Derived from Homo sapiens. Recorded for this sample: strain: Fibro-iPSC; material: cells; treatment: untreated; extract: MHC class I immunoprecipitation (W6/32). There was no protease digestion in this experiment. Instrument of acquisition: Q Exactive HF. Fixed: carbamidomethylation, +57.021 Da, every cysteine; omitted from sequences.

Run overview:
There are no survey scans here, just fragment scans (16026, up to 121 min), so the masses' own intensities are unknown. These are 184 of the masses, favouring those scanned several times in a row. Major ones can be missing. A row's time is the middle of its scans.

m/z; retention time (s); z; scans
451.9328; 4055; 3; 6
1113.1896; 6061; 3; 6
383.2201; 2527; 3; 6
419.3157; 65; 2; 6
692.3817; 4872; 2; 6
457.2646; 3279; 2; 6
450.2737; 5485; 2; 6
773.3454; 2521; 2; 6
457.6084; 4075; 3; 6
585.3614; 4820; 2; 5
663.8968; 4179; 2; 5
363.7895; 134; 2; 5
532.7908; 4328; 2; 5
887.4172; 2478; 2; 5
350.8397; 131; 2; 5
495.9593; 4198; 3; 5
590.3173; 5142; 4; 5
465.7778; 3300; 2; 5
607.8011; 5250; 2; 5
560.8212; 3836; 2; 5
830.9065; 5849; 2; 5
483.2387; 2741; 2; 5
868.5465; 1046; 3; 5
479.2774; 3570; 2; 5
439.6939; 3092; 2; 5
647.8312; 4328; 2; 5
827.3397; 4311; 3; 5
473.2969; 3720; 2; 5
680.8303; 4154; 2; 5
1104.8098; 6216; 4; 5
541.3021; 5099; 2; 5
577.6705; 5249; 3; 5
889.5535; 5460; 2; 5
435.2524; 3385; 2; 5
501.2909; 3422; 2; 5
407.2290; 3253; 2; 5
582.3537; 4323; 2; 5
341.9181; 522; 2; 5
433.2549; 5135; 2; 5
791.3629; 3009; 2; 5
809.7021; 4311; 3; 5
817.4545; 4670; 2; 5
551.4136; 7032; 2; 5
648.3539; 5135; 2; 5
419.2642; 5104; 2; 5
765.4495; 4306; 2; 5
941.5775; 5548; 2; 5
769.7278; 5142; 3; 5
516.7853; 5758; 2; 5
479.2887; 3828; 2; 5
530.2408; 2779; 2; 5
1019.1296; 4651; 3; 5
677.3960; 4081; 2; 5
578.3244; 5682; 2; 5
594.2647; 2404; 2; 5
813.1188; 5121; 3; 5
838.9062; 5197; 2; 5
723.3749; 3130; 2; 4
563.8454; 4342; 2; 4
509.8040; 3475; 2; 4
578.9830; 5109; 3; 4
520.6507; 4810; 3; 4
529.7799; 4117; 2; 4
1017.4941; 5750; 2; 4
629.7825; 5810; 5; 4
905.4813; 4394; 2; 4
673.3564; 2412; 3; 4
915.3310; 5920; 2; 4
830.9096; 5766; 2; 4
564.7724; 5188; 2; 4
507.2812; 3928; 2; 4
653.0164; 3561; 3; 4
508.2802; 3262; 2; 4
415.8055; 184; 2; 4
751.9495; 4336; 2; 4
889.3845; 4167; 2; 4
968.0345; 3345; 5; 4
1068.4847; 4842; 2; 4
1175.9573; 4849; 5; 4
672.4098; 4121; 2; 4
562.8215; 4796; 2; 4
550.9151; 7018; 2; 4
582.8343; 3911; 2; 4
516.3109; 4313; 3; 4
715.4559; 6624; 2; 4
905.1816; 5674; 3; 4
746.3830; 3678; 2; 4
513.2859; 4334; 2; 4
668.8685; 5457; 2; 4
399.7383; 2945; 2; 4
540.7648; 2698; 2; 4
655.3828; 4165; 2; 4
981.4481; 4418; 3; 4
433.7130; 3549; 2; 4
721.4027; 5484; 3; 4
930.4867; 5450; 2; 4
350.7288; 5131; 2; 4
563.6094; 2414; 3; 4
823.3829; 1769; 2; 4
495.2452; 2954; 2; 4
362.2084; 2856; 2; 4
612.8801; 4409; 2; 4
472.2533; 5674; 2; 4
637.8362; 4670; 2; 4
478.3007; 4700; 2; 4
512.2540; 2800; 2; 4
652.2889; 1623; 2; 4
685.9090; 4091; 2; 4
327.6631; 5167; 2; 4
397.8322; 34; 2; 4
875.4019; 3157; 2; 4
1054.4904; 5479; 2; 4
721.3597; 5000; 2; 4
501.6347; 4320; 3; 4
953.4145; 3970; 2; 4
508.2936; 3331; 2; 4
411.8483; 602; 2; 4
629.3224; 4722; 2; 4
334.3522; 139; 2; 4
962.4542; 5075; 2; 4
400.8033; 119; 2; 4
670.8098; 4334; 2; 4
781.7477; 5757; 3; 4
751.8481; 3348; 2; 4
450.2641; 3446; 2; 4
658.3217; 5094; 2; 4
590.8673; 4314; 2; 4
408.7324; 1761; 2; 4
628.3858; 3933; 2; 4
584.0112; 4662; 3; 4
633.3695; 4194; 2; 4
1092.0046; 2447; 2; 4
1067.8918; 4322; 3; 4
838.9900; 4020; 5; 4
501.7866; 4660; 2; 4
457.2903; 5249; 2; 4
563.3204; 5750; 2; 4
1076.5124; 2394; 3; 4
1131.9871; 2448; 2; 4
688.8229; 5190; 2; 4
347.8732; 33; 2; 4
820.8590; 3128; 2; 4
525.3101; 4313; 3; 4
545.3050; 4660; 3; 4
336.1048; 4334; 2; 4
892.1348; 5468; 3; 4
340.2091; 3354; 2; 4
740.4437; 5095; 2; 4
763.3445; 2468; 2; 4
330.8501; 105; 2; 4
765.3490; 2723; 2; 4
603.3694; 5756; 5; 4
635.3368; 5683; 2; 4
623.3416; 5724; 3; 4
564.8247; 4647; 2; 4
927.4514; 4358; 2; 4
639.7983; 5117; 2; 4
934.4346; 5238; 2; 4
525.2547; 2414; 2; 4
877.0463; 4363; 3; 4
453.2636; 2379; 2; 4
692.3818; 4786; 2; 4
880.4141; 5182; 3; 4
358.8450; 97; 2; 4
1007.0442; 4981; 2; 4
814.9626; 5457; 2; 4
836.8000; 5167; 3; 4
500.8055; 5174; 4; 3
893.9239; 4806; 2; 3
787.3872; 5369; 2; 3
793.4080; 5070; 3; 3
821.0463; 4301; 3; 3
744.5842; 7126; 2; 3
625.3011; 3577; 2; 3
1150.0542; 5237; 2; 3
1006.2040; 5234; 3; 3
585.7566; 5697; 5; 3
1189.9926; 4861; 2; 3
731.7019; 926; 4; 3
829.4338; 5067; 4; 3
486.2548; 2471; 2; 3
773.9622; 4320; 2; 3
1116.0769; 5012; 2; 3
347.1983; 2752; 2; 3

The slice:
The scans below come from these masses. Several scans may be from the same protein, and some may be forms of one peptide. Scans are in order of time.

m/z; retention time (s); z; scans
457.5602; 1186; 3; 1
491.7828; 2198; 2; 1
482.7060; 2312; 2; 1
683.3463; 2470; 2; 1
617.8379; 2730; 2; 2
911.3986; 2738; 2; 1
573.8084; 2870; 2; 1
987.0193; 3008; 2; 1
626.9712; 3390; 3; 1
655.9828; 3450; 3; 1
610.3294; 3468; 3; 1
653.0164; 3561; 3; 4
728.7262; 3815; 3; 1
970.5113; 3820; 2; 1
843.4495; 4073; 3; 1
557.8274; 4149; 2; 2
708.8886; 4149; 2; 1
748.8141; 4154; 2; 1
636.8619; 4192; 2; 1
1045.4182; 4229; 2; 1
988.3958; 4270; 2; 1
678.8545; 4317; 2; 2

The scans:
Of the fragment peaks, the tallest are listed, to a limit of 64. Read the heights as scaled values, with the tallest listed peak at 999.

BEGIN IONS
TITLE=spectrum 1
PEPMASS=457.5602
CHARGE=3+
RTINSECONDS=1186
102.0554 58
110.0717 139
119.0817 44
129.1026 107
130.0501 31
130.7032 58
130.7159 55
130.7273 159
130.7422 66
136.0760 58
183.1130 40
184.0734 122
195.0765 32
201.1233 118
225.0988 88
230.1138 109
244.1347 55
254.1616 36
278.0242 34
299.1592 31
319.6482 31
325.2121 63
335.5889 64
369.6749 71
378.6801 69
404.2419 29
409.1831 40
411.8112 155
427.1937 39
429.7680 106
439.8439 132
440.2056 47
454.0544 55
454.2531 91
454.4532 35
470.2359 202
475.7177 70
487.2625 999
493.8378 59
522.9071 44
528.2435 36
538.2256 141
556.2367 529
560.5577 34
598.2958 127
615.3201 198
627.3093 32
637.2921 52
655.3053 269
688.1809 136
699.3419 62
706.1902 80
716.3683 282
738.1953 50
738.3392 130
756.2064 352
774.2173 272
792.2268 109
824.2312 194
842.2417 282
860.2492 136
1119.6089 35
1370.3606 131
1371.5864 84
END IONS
Explained peaks:
487.2625,y4
244.1347,y4(2+)
615.3201,y5 +Q
716.3683,y6 +T
225.0988,b2 +HS
427.1937,b4 +TT
556.2367,b5 +E
655.3053,b6 +V
378.6801,b7(2+) +T
470.2359,y4-17
598.2958,y5-17
299.1592,y5-18(2+)
699.3419,y6-17
409.1831,b4-18
538.2256,b5-18
637.2921,b6-18
738.3392,b7-18
369.6749,b7-18(2+)
528.2435,a5
627.3093,a6
183.1130,internal VT-18
201.1233,internal VT
230.1138,internal TQ
254.1616,internal PR
102.0554,immonium E
110.0717,immonium H
Assignment: HSTTEVTQPRTN
Posterior probability: 0.99
Protein: General transcription factor II-I (GTF2I, P78347)

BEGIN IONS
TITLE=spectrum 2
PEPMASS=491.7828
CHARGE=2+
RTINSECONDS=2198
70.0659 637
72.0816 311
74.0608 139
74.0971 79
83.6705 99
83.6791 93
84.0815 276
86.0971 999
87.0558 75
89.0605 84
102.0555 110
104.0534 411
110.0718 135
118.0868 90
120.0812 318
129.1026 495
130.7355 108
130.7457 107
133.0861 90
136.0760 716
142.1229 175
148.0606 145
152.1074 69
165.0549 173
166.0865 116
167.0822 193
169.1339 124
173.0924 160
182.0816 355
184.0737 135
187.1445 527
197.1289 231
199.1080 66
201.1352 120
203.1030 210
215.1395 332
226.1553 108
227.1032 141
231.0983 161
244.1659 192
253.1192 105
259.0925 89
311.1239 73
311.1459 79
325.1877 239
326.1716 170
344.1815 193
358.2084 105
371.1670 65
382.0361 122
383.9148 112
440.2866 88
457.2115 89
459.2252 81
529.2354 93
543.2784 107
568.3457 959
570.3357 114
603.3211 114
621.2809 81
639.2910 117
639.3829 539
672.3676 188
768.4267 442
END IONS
Explained peaks:
118.0868,y1 +V
440.2866,y4 +PPK
568.3457,y5 +Q
639.3829,y6 +A
768.4267,y7 +E
215.1395,b2 +TI
344.1815,b3 +E
543.2784,b5 +AQ
197.1289,b2-18
326.1716,b3-18
74.0608,a1
187.1445,a2
226.1553,internal PK
70.0659,immonium P
72.0816,immonium V
84.0815,immonium K-17
86.0971,immonium L/I
102.0555,immonium E
Assignment: TIEAQPPKV
Posterior probability: 0.95
Protein: Pregnancy-specific beta-1-glycoprotein 2 (PSG2, P11465) (or a close relative)

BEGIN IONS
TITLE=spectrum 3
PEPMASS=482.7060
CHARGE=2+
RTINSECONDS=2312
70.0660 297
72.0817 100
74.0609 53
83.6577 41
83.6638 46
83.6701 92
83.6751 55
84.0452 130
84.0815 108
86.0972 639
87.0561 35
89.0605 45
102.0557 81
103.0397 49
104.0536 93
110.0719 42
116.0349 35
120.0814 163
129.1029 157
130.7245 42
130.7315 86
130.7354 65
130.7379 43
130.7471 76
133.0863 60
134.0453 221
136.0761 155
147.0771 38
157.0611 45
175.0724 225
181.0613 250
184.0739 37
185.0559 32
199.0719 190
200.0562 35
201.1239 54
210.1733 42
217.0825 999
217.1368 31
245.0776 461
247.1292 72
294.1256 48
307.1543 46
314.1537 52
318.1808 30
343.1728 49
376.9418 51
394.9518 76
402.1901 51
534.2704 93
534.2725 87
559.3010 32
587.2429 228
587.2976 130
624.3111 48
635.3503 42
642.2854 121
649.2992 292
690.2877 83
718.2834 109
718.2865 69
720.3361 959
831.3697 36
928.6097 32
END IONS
Explained peaks:
134.0453,y1 +D
247.1292,y2 +L
534.2704,y4 +RM
649.2992,y5 +D
720.3361,y6 +A
245.0776,b2 +DE
587.2429,b5 +ADR
294.1256,b5(2+)
718.2834,b6 +M
831.3697,b7 +L
116.0349,y1-18
217.0825,a2
690.2877,a6
343.1728,internal ADR
84.0452,immonium E-18
86.0972,immonium L/I
102.0557,immonium E
104.0536,immonium M
Assignment: DEADRMLD
Posterior probability: 0.90
Other candidates: DEADRMID, probability 0.05
Protein: ATP-dependent RNA helicase DDX3X (DDX3X, O00571) (or a close relative)

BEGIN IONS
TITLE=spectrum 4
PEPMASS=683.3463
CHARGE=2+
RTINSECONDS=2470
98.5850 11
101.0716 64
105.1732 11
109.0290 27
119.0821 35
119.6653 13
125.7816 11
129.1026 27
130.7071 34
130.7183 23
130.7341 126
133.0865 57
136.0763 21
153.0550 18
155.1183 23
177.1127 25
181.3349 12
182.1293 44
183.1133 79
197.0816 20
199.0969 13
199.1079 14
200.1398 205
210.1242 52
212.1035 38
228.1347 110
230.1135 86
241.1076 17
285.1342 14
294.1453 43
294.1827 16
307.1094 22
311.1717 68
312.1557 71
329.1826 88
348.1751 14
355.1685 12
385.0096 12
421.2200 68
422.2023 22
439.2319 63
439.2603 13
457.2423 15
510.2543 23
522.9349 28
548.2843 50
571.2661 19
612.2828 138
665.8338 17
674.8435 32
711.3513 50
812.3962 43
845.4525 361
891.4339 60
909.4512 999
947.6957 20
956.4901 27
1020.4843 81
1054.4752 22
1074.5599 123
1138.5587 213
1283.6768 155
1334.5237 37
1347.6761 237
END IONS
Explained peaks:
294.1827,y2 +FK
612.2828,y5 +GM(+15.99)N
711.3513,y6 +V
812.3962,y7 +T
909.4512,y8 +P
1138.5587,y10 +TQ
228.1347,b2 +QV
329.1826,b3 +T
457.2423,b4 +Q
129.1026,y1-18
548.2843,y5-64
845.4525,y8-64
891.4339,y8-18
1020.4843,y9-17
510.2543,y9-18(2+)
1074.5599,y10-64
210.1242,b2-18
311.1717,b3-18
312.1557,b3-17
439.2319,b4-18
101.0716,a1
200.1398,a2
199.1079,internal PT
212.1035,internal TQ-18
230.1135,internal TQ
Assignment: QVTQPTVGM(+15.99)NFK
Posterior probability: 0.99
Protein: Small ribosomal subunit protein eS17 (RPS17, P08708)

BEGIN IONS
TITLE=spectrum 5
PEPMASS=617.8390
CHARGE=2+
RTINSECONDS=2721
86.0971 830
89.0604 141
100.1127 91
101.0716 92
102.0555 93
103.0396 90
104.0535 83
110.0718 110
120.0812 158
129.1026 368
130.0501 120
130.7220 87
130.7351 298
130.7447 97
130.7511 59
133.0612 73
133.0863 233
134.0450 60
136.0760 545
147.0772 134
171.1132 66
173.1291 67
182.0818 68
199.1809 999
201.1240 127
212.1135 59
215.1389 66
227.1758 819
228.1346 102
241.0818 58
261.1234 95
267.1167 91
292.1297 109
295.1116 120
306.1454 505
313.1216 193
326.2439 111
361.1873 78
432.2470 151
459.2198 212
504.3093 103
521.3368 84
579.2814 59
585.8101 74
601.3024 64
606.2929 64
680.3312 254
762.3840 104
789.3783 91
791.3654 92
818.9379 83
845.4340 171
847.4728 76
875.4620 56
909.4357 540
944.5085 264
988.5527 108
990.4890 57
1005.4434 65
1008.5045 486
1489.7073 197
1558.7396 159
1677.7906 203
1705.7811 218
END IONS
Explained peaks:
134.0450,y1 +D
432.2470,y4 +KGL
579.2814,y5 +M(+15.99)
680.3312,y6 +T
909.4357,y8 +TQ
1008.5045,y9 +V
227.1758,b2 +LI
326.2439,b3 +V
988.5527,b9
791.3654,y7-17
845.4340,y8-64
944.5085,y9-64
990.4890,y9-18
199.1809,a2
171.1132,internal GL
173.1291,internal VT-28
201.1240,internal VT
86.0971,immonium L/I
101.0716,immonium Q
104.0535,immonium M
Assignment: LIVTQTM(+15.99)KGLD
Posterior probability: 0.99
Protein: Beta-lactoglobulin (LGB, P02754, Bos taurus), a common contaminant

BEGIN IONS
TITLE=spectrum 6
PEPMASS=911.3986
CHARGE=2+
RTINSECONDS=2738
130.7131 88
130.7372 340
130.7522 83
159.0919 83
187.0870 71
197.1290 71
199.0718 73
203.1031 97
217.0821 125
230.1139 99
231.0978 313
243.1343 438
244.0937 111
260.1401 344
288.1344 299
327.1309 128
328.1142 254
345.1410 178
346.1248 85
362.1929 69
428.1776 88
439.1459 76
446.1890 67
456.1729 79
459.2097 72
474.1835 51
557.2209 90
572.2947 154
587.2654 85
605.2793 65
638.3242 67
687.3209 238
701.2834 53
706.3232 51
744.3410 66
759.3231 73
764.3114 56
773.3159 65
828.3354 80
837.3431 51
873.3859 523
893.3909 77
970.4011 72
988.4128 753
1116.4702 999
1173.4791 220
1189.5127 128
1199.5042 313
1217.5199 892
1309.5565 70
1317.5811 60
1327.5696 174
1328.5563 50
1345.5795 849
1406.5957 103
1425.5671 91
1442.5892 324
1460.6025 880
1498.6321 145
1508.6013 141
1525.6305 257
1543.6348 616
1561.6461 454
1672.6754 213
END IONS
Explained peaks:
362.1929,y3 +TEL
605.2793,y5 +QD
706.3232,y6 +T
1406.5957,y12
288.1344,b2 +TW
572.2947,b4 +QR
687.3209,b5 +D
744.3410,b6 +G
873.3859,b7 +E
988.4128,b8 +D
1116.4702,b9 +Q
1217.5199,b10 +T
1345.5795,b11 +Q
1460.6025,b12 +D
1561.6461,b13 +T
243.1343,y2-18
459.2097,y4-18
587.2654,y5-18
759.3231,y13-17(2+)
970.4011,b8-18
1199.5042,b10-18
1327.5696,b11-18
1328.5563,b11-17
1442.5892,b12-18
1543.6348,b13-18
1672.6754,b14-18
837.3431,b14-17(2+)
260.1401,a2
1317.5811,a11
199.0718,internal DT-18
203.1031,internal TE-28
217.0821,internal DT
230.1139,internal QT
231.0978,internal TE
244.0937,internal DQ
327.1309,internal DQT-18
328.1142,internal DTE-18
345.1410,internal DQT
346.1248,internal DTE
446.1890,internal TQDT
474.1835,internal EDQT
159.0919,immonium W
Assignment: TWQRDGEDQTQDTEL
Posterior probability: 0.99
Protein: HLA class I histocompatibility antigen, A alpha chain (HLA-A, P04439) (or a close relative)

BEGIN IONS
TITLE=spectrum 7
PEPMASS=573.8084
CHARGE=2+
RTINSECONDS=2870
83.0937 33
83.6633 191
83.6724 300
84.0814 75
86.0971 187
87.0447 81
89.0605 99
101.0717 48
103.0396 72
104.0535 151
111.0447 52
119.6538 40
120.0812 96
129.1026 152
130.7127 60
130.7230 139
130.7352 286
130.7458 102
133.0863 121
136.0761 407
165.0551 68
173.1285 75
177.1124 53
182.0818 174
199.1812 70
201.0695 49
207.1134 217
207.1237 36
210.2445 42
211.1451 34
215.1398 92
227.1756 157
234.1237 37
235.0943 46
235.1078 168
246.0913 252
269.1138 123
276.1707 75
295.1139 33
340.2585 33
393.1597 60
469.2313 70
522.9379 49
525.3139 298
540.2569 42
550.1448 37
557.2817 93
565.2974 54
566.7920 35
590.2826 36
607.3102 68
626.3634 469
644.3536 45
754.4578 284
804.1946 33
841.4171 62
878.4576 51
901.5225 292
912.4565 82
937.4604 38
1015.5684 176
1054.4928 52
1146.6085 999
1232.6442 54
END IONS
Explained peaks:
215.1398,y2 +PV
525.3139,y5 +PRG
626.3634,y6 +T
754.4578,y7 +K
901.5225,y8 +F
1015.5684,y9 +N
246.0913,b2 +MN
393.1597,b3 +F
565.2974,prec-17(2+)
1146.6085,prec
84.0814,immonium K-17
104.0535,immonium M
120.0812,immonium F
Assignment: MNFKTPRGPV
Posterior probability: 0.99
Protein: Small ribosomal subunit protein eS17 (RPS17, P08708)

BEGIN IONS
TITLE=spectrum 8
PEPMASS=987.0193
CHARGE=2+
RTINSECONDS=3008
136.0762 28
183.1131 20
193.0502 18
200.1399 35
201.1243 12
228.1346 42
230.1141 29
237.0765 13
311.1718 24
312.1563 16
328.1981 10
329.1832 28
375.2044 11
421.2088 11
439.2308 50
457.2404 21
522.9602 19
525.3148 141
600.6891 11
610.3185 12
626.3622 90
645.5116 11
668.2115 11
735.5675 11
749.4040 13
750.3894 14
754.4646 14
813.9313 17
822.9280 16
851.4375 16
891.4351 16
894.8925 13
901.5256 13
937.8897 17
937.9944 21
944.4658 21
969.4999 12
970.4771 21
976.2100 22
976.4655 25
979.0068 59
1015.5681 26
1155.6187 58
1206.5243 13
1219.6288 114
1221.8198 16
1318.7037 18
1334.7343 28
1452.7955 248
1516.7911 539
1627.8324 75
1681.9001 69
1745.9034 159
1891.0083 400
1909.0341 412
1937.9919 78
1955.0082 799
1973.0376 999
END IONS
Against scan 4, the neutral mass is about 607.35 Da heavier. Shared peaks include that scan's b2, b3 and b4. Moved by the same mass: scan 4's y2 to 901.5256 (y8 here), y5 to 1219.6288 (y11 here), y6 to 1318.7037 (y12 here), y8 to 1516.7911 (y14 here), y10 to 1745.9034 (y16 here).
Explained peaks:
525.3148,y5
626.3622,y6 +T
754.4646,y7 +K
901.5256,y8 +F
1015.5681,y9 +N
1219.6288,y11 +GM(+15.99)
610.3185,y11(2+)
1318.7037,y12 +V
1516.7911,y14 +PT
822.9280,y15(2+) +Q
1745.9034,y16 +T
228.1346,b2 +QV
329.1832,b3 +T
457.2404,b4 +Q
851.4375,b15(2+)
1452.7955,y14-64
750.3894,y14-17(2+)
1627.8324,y15-17
813.9313,y15-18(2+)
1681.9001,y16-64
311.1718,b3-18
312.1563,b3-17
439.2308,b4-18
200.1399,a2
1973.0376,prec
Assignment: QVTQPTVGM(+15.99)NFKTPRGPV
Posterior probability: 0.99
Protein: Small ribosomal subunit protein eS17 (RPS17, P08708)

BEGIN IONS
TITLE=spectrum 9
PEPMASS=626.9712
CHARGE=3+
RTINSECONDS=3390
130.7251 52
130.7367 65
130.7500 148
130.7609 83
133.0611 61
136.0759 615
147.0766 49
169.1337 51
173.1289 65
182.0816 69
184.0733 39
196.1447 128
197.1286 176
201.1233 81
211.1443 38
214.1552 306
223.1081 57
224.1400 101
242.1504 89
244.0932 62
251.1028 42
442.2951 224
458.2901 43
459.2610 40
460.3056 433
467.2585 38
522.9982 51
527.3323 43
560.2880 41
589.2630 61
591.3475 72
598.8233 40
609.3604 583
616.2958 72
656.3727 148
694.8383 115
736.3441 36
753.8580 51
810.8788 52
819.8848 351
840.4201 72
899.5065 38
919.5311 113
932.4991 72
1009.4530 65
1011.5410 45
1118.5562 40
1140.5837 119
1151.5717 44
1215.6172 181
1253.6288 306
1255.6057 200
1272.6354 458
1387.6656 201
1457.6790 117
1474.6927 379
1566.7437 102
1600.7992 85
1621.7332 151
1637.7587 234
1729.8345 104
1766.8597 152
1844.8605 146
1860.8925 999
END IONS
Explained peaks:
133.0611,y1 +N
932.4991,y8
1118.5562,y10 +GE
1215.6172,y11 +P
1272.6354,y12 +G
1387.6656,y13 +D
1474.6927,y14 +S
1637.7587,y15 +Y
242.1504,b2 +QI
244.0932,y2-18
1255.6057,y12-17
1457.6790,y14-17
224.1400,b2-18
589.2630,b5-18
1729.8345,b16-17
214.1552,a2
136.0759,immonium Y
Assignment: QIYSDGPGEALRAMKEN
Posterior probability: 0.99
Protein: ATP-dependent RNA helicase DDX3X (DDX3X, O00571)

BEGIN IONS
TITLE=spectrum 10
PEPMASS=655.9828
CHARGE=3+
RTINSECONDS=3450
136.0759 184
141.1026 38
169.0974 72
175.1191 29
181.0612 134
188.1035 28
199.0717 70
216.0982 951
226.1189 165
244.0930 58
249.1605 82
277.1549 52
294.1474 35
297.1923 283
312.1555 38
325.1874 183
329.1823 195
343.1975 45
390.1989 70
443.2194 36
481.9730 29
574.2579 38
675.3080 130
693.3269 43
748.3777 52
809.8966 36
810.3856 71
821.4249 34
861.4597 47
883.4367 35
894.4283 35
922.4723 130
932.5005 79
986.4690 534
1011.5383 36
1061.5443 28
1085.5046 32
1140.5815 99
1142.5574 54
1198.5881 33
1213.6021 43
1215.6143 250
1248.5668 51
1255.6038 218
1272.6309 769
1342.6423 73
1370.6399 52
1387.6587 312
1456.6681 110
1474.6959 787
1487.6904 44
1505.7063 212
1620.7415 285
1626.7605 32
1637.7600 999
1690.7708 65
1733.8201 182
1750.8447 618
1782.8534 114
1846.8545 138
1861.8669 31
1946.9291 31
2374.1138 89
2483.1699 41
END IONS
Compared with scan 9, this peptide measures about 87.03 Da heavier. The peaks in common include scan 9's y8, y11, y12, y13, y14 and y15. Shifted by that mass: scan 9's b2 to 329.1823 (b3 here).
Explained peaks:
390.1989,y3 +KEN
748.3777,y6 +RAM
861.4597,y7 +L
932.5005,y8 +A
1061.5443,y9 +E
1215.6143,y11 +PG
1272.6309,y12 +G
1387.6587,y13 +D
1474.6959,y14 +S
1637.7600,y15 +Y
1750.8447,y16 +I
216.0982,b2 +SQ
329.1823,b3 +I
244.0930,y2-18
1198.5881,y11-17
1255.6038,y12-17
1370.6399,y13-17
1620.7415,y15-17
810.3856,y15-18(2+)
1733.8201,y16-17
1861.8669,y17-17
199.0717,b2-17
312.1555,b3-17
188.1035,a2
249.1605,internal IY-28
277.1549,internal IY
136.0759,immonium Y
Assignment: SQIYSDGPGEALRAMKEN
Posterior probability: 0.99
Protein: ATP-dependent RNA helicase DDX3X (DDX3X, O00571)

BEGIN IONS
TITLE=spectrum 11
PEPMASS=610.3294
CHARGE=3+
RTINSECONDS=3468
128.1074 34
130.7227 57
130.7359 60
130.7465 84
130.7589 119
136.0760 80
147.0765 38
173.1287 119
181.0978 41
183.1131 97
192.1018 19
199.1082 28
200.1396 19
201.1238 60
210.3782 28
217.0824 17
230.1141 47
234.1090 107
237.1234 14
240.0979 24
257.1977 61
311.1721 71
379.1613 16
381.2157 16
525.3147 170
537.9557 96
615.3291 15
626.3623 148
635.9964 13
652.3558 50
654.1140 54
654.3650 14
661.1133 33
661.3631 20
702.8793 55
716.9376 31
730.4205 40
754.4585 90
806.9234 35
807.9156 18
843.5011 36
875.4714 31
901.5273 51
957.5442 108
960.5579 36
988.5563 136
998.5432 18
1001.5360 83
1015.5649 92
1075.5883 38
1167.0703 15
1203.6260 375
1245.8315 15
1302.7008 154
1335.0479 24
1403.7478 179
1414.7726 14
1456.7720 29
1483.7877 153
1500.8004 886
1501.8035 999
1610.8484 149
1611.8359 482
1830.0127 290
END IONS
Against scan 7, the neutral mass is about 682.36 Da heavier. Recurring here: scan 7's y5, y7, y8 and y9.
Explained peaks:
525.3147,y5
754.4585,y7 +KT
901.5273,y8 +F
1015.5649,y9 +N
1302.7008,y12 +VGM
1403.7478,y13 +T
1500.8004,y14 +P
201.1238,b2 +VT
1203.6260,b11
998.5432,y9-17
1483.7877,y14-17
1610.8484,y15-18
1611.8359,y15-17
183.1131,b2-18
311.1721,b3-18
173.1287,a2
181.0978,internal PT-18
199.1082,internal PT
230.1141,internal TQ
1501.8035,y14+i
Assignment: VTQPTVGMNFKTPRGPV
Posterior probability: 0.99
Protein: Small ribosomal subunit protein eS17 (RPS17, P08708)

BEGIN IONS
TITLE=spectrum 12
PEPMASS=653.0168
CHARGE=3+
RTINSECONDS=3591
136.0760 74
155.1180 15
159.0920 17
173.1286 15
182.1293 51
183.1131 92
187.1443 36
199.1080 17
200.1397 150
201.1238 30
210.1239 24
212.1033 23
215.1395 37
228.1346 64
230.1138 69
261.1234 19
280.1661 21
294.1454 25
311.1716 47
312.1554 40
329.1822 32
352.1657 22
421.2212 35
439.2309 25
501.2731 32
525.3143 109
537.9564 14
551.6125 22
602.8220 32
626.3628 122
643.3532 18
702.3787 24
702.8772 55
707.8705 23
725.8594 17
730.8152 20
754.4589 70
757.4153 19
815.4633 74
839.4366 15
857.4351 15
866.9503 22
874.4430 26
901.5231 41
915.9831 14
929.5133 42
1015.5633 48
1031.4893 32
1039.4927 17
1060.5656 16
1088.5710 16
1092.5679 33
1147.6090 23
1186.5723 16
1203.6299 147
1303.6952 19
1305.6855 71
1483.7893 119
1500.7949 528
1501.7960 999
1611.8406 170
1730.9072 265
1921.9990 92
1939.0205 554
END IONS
Relative to scan 8, the neutral mass is about 16.00 Da lighter. Shared peaks include scan 8's b2, b3, y5, y6, y7, y8 and y9. Shifted by that mass: scan 8's y11 to 1203.6299, y14 to 1500.7949.
Explained peaks:
215.1395,y2 +PV
525.3143,y5 +PRG
626.3628,y6 +T
754.4589,y7 +K
901.5231,y8 +F
1015.5633,y9 +N
1203.6299,y11 +GM
702.3787,y13(2+) +TV
1500.7949,y14 +P
228.1346,b2 +QV
329.1822,b3 +T
1611.8406,y15-17
210.1239,b2-18
311.1716,b3-18
312.1554,b3-17
439.2309,b4-18
1039.4927,b10-17
200.1397,a2
Assignment: QVTQPTVGMNFKTPRGPV
Posterior probability: 0.99
Protein: Small ribosomal subunit protein eS17 (RPS17, P08708)

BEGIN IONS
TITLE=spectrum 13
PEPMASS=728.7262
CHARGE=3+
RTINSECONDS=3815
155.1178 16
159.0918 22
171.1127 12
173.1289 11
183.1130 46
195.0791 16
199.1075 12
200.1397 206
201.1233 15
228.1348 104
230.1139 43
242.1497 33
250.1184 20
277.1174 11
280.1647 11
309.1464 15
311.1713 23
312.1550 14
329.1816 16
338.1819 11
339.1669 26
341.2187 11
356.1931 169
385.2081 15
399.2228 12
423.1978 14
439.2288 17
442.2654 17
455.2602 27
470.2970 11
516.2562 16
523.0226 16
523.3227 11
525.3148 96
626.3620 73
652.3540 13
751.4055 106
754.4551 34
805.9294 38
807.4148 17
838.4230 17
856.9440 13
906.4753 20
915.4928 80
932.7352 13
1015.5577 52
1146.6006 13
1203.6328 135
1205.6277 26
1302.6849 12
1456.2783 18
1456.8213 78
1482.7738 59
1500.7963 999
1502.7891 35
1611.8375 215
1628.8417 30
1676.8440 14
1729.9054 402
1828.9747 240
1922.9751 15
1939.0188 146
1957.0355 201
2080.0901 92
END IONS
Relative to scan 12, this peptide measures about 227.13 Da heavier. The peaks in common include scan 12's y5, y6, y7, y9, y11 and y14. Shifted by that mass: that scan's b2 to 455.2602 (b4 here).
Explained peaks:
525.3148,y5
626.3620,y6 +T
754.4551,y7 +K
1015.5577,y9 +NF
1146.6006,y10 +M
1203.6328,y11 +G
1302.6849,y12 +V
1500.7963,y14 +PT
1628.8417,y15 +Q
1729.9054,y16 +T
1828.9747,y17 +V
1957.0355,y18 +Q
228.1348,b2 +NL
356.1931,b3 +Q
455.2602,b4 +V
442.2654,y8-18(2+)
1482.7738,y14-18
1611.8375,y15-17
805.9294,y15-18(2+)
856.9440,y16-17(2+)
906.4753,y17-17(2+)
1939.0188,y18-18
338.1819,b3-18
339.1669,b3-17
200.1397,a2
171.1127,internal PT-28
173.1289,internal VT-28
183.1130,internal VT-18
199.1075,internal PT
201.1233,internal VT
230.1139,internal TQ
242.1497,internal LQ
311.1713,internal QVT-18
329.1816,internal QVT
341.2187,internal LQV
Assignment: NLQVTQPTVGMNFKTPRGPV
Posterior probability: 0.99
Protein: Small ribosomal subunit protein eS17 (RPS17, P08708)

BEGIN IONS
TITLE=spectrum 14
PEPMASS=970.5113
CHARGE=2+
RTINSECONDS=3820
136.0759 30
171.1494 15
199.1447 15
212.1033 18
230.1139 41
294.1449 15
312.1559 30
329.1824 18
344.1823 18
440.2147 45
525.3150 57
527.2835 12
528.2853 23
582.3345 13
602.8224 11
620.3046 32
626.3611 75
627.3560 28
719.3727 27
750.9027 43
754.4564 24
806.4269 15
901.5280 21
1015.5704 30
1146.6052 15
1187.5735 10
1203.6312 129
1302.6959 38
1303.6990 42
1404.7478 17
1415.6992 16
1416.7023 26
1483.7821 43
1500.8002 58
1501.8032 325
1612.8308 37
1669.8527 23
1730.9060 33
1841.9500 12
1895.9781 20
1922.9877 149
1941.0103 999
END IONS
Relative to scan 12, the neutral mass is about 17.02 Da lighter. The peaks in common include that scan's y5, y6, y7, y8, y9, y11 and y14. Shifted by that mass: that scan's b3 to 312.1559.
Explained peaks:
525.3150,y5
626.3611,y6 +T
754.4564,y7 +K
901.5280,y8 +F
1015.5704,y9 +N
1146.6052,y10 +M
1203.6312,y11 +G
1302.6959,y12 +V
1500.8002,y14 +PT
750.9027,y14(2+)
312.1559,b3 +(-17.03)-QVT
440.2147,b4 +Q
1415.6992,b13
1483.7821,y14-17
806.4269,y15-17(2+)
294.1449,b3-18
620.3046,b6-18
719.3727,b7-18
329.1824,internal VTQ
1303.6990,y12+i
1416.7023,b13+i
Assignment: (-17.03)-QVTQPTVGMNFKTPRGPV
Posterior probability: 0.99
Protein: Small ribosomal subunit protein eS17 (RPS17, P08708)

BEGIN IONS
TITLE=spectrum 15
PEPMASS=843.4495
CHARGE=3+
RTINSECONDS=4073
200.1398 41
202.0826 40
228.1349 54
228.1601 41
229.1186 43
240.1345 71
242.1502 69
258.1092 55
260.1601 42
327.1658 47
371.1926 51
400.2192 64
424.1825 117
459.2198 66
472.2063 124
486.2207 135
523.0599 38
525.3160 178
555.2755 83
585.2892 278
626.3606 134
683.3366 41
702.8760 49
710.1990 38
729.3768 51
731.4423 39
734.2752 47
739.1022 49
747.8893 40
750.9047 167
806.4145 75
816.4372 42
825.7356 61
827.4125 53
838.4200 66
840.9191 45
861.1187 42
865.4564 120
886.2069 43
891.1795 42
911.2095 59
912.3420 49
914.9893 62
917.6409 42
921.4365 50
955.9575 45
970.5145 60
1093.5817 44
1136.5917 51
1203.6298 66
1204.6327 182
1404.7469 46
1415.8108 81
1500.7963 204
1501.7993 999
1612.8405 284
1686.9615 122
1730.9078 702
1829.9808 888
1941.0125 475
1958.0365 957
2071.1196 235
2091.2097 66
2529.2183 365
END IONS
Against scan 13, this peptide measures about 344.17 Da heavier. Shared peaks include that scan's y5, y6, y11 and y14.
Explained peaks:
525.3160,y5
626.3606,y6 +T
1203.6298,y11
1500.7963,y14 +PTV
750.9047,y14(2+)
865.4564,y16(2+) +TQ
914.9893,y17(2+) +V
459.2198,b5
806.4145,y15-17(2+)
970.5145,y18-17(2+)
240.1345,b3-18
327.1658,b4-18
555.2755,b6-17
683.3366,b7-17
Assignment: GSLSNLQVTQPTVGMNFKTPRGPV
Posterior probability: 0.90
Protein: Small ribosomal subunit protein eS17 (RPS17, P08708)

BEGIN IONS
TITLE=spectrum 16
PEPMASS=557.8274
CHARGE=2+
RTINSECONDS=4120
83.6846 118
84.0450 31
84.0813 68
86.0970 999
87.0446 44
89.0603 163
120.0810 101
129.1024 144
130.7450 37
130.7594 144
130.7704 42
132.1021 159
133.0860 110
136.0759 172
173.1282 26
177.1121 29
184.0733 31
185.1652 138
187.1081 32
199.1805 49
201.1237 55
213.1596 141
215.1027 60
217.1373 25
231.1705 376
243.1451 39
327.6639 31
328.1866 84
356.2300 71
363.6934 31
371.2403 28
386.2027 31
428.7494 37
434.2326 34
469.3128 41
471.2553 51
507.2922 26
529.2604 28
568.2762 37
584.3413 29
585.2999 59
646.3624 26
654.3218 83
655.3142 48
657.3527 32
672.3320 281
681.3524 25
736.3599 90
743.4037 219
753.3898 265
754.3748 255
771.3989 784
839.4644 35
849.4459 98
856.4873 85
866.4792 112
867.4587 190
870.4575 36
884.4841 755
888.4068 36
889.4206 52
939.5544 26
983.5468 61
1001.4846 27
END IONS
Explained peaks:
132.1021,y1 +L
231.1705,y2 +V
243.1451,b3 +GGK
356.2300,b4 +I
471.2553,b5 +D
585.2999,b6 +N
672.3320,b7 +S
771.3989,b8 +V
386.2027,b8(2+)
884.4841,b9 +L
983.5468,b10 +V
213.1596,y2-18
568.2762,b6-17
654.3218,b7-18
327.6639,b7-18(2+)
753.3898,b8-18
754.3748,b8-17
866.4792,b9-18
867.4587,b9-17
434.2326,b9-17(2+)
743.4037,a8
856.4873,a9
187.1081,internal SV
84.0813,immonium K-17
86.0970,immonium L/I
Assignment: GGKIDNSVLVL
Posterior probability: 0.99
Protein: Apoptosis-inducing factor 1, mitochondrial (AIFM1, O95831)

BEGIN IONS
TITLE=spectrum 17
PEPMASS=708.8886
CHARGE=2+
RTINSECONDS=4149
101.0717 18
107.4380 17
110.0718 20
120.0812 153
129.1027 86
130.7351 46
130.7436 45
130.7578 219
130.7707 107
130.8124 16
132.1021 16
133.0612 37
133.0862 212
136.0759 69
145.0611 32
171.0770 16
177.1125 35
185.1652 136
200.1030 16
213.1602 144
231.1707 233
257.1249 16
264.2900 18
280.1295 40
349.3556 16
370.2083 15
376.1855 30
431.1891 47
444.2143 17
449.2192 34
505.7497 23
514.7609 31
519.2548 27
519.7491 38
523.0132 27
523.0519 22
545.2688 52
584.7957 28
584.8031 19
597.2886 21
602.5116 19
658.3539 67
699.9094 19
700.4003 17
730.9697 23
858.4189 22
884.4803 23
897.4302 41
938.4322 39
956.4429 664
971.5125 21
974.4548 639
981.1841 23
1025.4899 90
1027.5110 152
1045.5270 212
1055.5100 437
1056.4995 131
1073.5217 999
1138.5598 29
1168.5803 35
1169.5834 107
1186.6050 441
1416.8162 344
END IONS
Relative to scan 16, this peptide measures about 302.12 Da heavier. The peaks in common include scan 16's y1 and y2. Shifted by that mass: that scan's b3 to 545.2688 (b7 here), b4 to 658.3539 (b8 here), b7 to 974.4548 (b11 here), b8 to 1073.5217 (b12 here), b9 to 1186.6050 (b13 here).
Explained peaks:
132.1021,y1 +L
231.1707,y2 +V
145.0611,b2 +SG
545.2688,b7
658.3539,b8 +I
444.2143,b10(2+) +DN
974.4548,b11 +S
1073.5217,b12 +V
1186.6050,b13 +L
213.1602,y2-18
956.4429,b11-18
1055.5100,b12-18
1056.4995,b12-17
1169.5834,b13-17
584.8031,b13-18(2+)
1045.5270,a12
Assignment: SGASGGKIDNSVLVL
Posterior probability: 0.99
Protein: Apoptosis-inducing factor 1, mitochondrial (AIFM1, O95831)

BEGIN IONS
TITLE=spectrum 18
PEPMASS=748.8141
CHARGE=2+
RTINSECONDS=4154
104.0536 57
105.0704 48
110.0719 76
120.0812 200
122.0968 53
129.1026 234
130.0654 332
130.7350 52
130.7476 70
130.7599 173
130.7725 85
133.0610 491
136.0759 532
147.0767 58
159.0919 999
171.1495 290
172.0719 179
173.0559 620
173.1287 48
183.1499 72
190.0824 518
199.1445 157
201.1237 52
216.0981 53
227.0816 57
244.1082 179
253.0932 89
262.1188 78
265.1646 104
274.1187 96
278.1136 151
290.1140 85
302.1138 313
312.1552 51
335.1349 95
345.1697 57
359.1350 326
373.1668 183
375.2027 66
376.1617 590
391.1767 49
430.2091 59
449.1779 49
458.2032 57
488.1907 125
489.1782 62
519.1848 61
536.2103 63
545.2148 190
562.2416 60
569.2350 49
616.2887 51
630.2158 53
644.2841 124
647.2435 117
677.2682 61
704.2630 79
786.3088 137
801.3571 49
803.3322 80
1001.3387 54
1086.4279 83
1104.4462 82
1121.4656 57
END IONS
Explained peaks:
133.0610,y1 +N
190.0824,y2 +G
376.1617,y3 +W
562.2416,y4 +W
677.2682,y5 +D
172.0719,b2 +GN
335.1349,b3 +Y
449.1779,b4 +N
536.2103,b5 +S
1121.4656,b10
173.0559,y2-17
359.1350,y3-17
545.2148,y4-17
519.1848,b5-17
647.2435,b6-17
704.2630,b7-17
803.3322,b8-17
1104.4462,b10-17
216.0981,internal SQ
244.1082,internal WG
274.1187,internal DW-28
278.1136,internal NY
302.1138,internal DW
345.1697,internal WW-28
373.1668,internal WW
458.2032,internal GVDW
488.1907,internal DWW
136.0759,immonium Y
159.0919,immonium W
Assignment: GNYNSQGVDWWGN
Posterior probability: 0.99
Protein: ATP-dependent RNA helicase DDX3X (DDX3X, O00571) (or a close relative)

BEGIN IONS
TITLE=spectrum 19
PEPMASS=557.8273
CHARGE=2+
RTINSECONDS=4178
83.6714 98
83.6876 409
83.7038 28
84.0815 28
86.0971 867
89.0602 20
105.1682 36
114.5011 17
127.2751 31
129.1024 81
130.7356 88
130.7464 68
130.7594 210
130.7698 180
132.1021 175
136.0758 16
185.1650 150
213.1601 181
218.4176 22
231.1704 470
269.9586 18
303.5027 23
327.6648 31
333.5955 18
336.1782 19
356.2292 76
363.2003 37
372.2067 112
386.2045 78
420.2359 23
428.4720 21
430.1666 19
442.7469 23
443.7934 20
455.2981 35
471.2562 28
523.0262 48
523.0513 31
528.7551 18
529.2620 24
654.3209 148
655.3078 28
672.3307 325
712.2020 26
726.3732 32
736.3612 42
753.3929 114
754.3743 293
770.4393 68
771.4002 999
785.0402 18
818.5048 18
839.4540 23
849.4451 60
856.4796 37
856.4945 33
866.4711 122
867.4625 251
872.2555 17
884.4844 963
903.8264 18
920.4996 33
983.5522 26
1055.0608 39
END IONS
The same precursor as scan 16. Recurring here: that scan's b5, b7, b8, b8(2+), b9, b10, y1 and y2.
Explained peaks:
132.1021,y1 +L
231.1704,y2 +V
356.2292,b4
471.2562,b5 +D
672.3307,b7 +NS
771.4002,b8 +V
386.2045,b8(2+)
884.4844,b9 +L
442.7469,b9(2+)
983.5522,b10 +V
213.1601,y2-18
654.3209,b7-18
655.3078,b7-17
327.6648,b7-18(2+)
753.3929,b8-18
754.3743,b8-17
866.4711,b9-18
867.4625,b9-17
856.4945,a9
84.0815,immonium K-17
86.0971,immonium L/I
Assignment: GGKIDNSVLVL
Posterior probability: 0.99
Protein: Apoptosis-inducing factor 1, mitochondrial (AIFM1, O95831)

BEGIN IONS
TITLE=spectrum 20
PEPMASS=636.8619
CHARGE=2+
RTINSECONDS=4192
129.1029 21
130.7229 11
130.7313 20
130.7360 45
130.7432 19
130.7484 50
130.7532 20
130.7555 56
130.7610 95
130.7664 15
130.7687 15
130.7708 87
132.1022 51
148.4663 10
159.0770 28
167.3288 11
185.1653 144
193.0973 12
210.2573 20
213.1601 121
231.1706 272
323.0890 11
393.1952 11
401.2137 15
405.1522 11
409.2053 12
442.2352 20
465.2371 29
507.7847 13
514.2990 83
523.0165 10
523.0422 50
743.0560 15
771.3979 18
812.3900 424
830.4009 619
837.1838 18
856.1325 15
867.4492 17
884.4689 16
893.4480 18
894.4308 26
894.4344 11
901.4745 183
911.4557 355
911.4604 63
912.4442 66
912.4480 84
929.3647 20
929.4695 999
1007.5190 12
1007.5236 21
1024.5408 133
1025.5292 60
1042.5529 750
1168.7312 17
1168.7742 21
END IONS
Compared with scan 17, this peptide measures about 144.05 Da lighter. Shared peaks include scan 17's y1 and y2. Shifted by that mass: that scan's b7 to 401.2137 (b5 here), b8 to 514.2990 (b6 here), b11 to 830.4009 (b9 here), b12 to 929.4695 (b10 here), b13 to 1042.5529 (b11 here).
Explained peaks:
132.1022,y1 +L
231.1706,y2 +V
159.0770,b2 +AS
401.2137,b5 +GGK
514.2990,b6 +I
830.4009,b9 +DNS
929.4695,b10 +V
465.2371,b10(2+)
1042.5529,b11 +L
213.1601,y2-18
812.3900,b9-18
911.4604,b10-18
912.4442,b10-17
1024.5408,b11-18
1025.5292,b11-17
901.4745,a10
Assignment: ASGGKIDNSVLVL
Posterior probability: 0.99
Protein: Apoptosis-inducing factor 1, mitochondrial (AIFM1, O95831)

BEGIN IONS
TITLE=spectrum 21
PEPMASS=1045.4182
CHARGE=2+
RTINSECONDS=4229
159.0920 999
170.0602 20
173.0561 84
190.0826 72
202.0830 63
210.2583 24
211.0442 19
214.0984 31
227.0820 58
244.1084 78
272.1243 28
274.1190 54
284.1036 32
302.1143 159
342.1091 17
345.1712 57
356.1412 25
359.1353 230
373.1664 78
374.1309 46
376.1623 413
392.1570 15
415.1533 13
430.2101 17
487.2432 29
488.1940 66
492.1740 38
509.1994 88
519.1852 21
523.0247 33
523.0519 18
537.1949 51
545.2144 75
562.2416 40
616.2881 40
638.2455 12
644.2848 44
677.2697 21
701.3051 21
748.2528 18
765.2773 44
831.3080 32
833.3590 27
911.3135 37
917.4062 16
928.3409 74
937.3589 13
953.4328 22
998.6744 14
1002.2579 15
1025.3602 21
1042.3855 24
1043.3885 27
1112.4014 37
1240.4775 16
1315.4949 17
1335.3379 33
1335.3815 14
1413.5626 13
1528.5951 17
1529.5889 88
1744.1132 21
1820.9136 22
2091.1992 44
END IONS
Relative to scan 18, this peptide measures about 593.21 Da heavier. Shared peaks include that scan's y2, y3, y4 and y5. Shifted by that mass: that scan's b2 to 765.2773 (b8 here), b3 to 928.3409 (b9 here), b4 to 1042.3855 (b10 here).
Explained peaks:
190.0826,y2 +GN
376.1623,y3 +W
562.2416,y4 +W
677.2697,y5 +D
833.3590,y7 +GV
202.0830,b2 +NS
374.1309,b4 +DG
537.1949,b5 +Y
765.2773,b8 +GGN
928.3409,b9 +Y
1042.3855,b10 +N
1413.5626,b14
1528.5951,b15 +D
173.0561,y2-17
359.1353,y3-17
545.2144,y4-17
519.1852,b5-18
748.2528,b8-17
911.3135,b9-17
1025.3602,b10-17
1112.4014,b11-17
509.1994,a5
244.1084,internal WG
272.1243,internal GVD
274.1190,internal DW-28
302.1143,internal DW
345.1712,internal WW-28
373.1664,internal WW
392.1570,internal NYN
488.1940,internal DWW
159.0920,immonium W
1043.3885,b10+i
Assignment: NSDGYGGNYNSQGVDWWGN
Posterior probability: 0.99
Protein: ATP-dependent RNA helicase DDX3X (DDX3X, O00571) (or a close relative)

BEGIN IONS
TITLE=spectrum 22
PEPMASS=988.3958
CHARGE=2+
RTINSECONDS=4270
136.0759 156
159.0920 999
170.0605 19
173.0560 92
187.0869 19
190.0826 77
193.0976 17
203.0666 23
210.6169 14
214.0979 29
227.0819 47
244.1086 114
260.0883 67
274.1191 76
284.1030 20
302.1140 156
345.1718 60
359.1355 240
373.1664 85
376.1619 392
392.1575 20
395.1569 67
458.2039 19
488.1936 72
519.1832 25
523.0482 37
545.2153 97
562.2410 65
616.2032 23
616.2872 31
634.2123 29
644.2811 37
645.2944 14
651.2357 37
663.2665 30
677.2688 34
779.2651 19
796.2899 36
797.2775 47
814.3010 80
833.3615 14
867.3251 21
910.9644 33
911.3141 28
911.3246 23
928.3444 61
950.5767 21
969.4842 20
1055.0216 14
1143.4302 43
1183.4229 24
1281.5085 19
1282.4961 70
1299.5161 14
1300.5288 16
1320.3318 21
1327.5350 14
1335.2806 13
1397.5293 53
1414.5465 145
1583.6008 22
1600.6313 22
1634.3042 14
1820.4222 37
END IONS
Compared with scan 21, the neutral mass is about 114.04 Da lighter. Shared peaks include that scan's y2, y3, y4, y5 and y7. Moved by the same mass: scan 21's b4 to 260.0883 (b3 here), b8 to 651.2357 (b7 here), b9 to 814.3010 (b8 here), b10 to 928.3444 (b9 here), b14 to 1299.5161 (b13 here).
Explained peaks:
190.0826,y2 +GN
376.1619,y3 +W
562.2410,y4 +W
677.2688,y5 +D
833.3615,y7 +GV
203.0666,b2 +SD
260.0883,b3 +G
651.2357,b7
814.3010,b8 +Y
928.3444,b9 +N
1143.4302,b11 +SQ
1299.5161,b13 +GV
1414.5465,b14 +D
1600.6313,b15 +W
173.0560,y2-17
359.1355,y3-17
545.2153,y4-17
519.1832,b6-18
634.2123,b7-17
796.2899,b8-18
797.2775,b8-17
911.3141,b9-17
1183.4229,b12-17
1281.5085,b13-18
1282.4961,b13-17
1397.5293,b14-17
1583.6008,b15-17
244.1086,internal WG
274.1191,internal DW-28
302.1140,internal DW
345.1718,internal WW-28
373.1664,internal WW
392.1575,internal NYN
458.2039,internal GVDW
488.1936,internal DWW
136.0759,immonium Y
159.0920,immonium W
1300.5288,b13+i
Assignment: SDGYGGNYNSQGVDWWGN
Posterior probability: 0.99
Protein: ATP-dependent RNA helicase DDX3X (DDX3X, O00571) (or a close relative)

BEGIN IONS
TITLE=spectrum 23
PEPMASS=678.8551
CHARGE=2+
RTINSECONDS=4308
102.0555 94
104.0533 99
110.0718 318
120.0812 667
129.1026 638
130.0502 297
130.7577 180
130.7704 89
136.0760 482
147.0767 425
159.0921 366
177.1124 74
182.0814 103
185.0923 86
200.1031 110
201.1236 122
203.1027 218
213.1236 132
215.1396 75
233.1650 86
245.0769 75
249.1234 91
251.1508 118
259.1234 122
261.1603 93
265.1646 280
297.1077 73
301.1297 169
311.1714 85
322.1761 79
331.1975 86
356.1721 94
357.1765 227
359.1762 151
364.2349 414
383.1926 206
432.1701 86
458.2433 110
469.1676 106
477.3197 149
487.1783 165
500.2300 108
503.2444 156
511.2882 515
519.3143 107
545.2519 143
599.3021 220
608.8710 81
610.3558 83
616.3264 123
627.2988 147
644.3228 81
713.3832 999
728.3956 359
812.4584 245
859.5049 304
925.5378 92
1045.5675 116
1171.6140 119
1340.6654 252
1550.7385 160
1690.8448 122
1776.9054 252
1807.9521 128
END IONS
Explained peaks:
203.1027,y2 +PS
331.1975,y3 +K
503.2444,y5 +GD
616.3264,y6 +I
713.3832,y7 +P
812.4584,y8 +V
925.5378,y9 +L
301.1297,b3 +WGG
432.1701,b4 +M
545.2519,b5 +L
644.3228,b6 +V
185.0923,y2-18
599.3021,y6-17
359.1762,internal GGML
383.1926,internal PIGD
511.2882,internal PIGDK
104.0533,immonium M
159.0921,immonium W
Assignment: WGGMLVPIGDKPS
Posterior probability: 0.99
Protein: Sorting and assembly machinery component 50 homolog (SAMM50, Q9Y512)

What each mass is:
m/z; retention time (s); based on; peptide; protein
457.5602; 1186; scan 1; HSTTEVTQPRTN; GTF2I
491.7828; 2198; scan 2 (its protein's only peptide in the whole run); TIEAQPPKV; PSG2 (or a close relative) (rests on one peptide)
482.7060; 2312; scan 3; DEADRMLD; DDX3X (or a close relative)
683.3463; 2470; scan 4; QVTQPTVGM(+15.99)NFK; RPS17
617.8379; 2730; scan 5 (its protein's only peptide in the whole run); LIVTQTM(+15.99)KGLD; LGB of Bos taurus, a contaminant (rests on one peptide)
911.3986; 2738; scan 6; TWQRDGEDQTQDTEL; HLA-A (or a close relative)
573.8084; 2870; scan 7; MNFKTPRGPV; RPS17
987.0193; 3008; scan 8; QVTQPTVGM(+15.99)NFKTPRGPV; RPS17
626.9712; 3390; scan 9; QIYSDGPGEALRAMKEN; DDX3X
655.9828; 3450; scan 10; SQIYSDGPGEALRAMKEN; DDX3X
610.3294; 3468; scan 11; VTQPTVGMNFKTPRGPV; RPS17
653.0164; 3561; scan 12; QVTQPTVGMNFKTPRGPV; RPS17
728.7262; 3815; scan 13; NLQVTQPTVGMNFKTPRGPV; RPS17
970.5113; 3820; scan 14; (-17.03)-QVTQPTVGMNFKTPRGPV; RPS17
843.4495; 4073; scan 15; GSLSNLQVTQPTVGMNFKTPRGPV; RPS17
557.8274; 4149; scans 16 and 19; GGKIDNSVLVL; AIFM1
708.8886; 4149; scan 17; SGASGGKIDNSVLVL; AIFM1
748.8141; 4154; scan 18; GNYNSQGVDWWGN; DDX3X (or a close relative)
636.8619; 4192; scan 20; ASGGKIDNSVLVL; AIFM1
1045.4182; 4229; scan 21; NSDGYGGNYNSQGVDWWGN; DDX3X (or a close relative)
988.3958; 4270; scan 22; SDGYGGNYNSQGVDWWGN; DDX3X (or a close relative)
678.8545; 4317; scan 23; WGGMLVPIGDKPS; SAMM50

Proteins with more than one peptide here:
- Scans 3, 9, 10, 18, 21 and 22: 6 peptides of ATP-dependent RNA helicase DDX3X (DDX3X, O00571). These scans cover residues 240-257, 347-354 and 644-662 of its 662 residues. 4 of the peptides could also come from a close relative.
- Scans 4, 7, 8, 11, 12, 13, 14 and 15: 6 peptides of Small ribosomal subunit protein eS17 (RPS17, P08708). These scans cover residues 112-135 of its 135 residues.
- Scans 16, 17, 19 and 20: 3 peptides of Apoptosis-inducing factor 1, mitochondrial (AIFM1, O95831). These scans cover residues 57-71 of its 613 residues.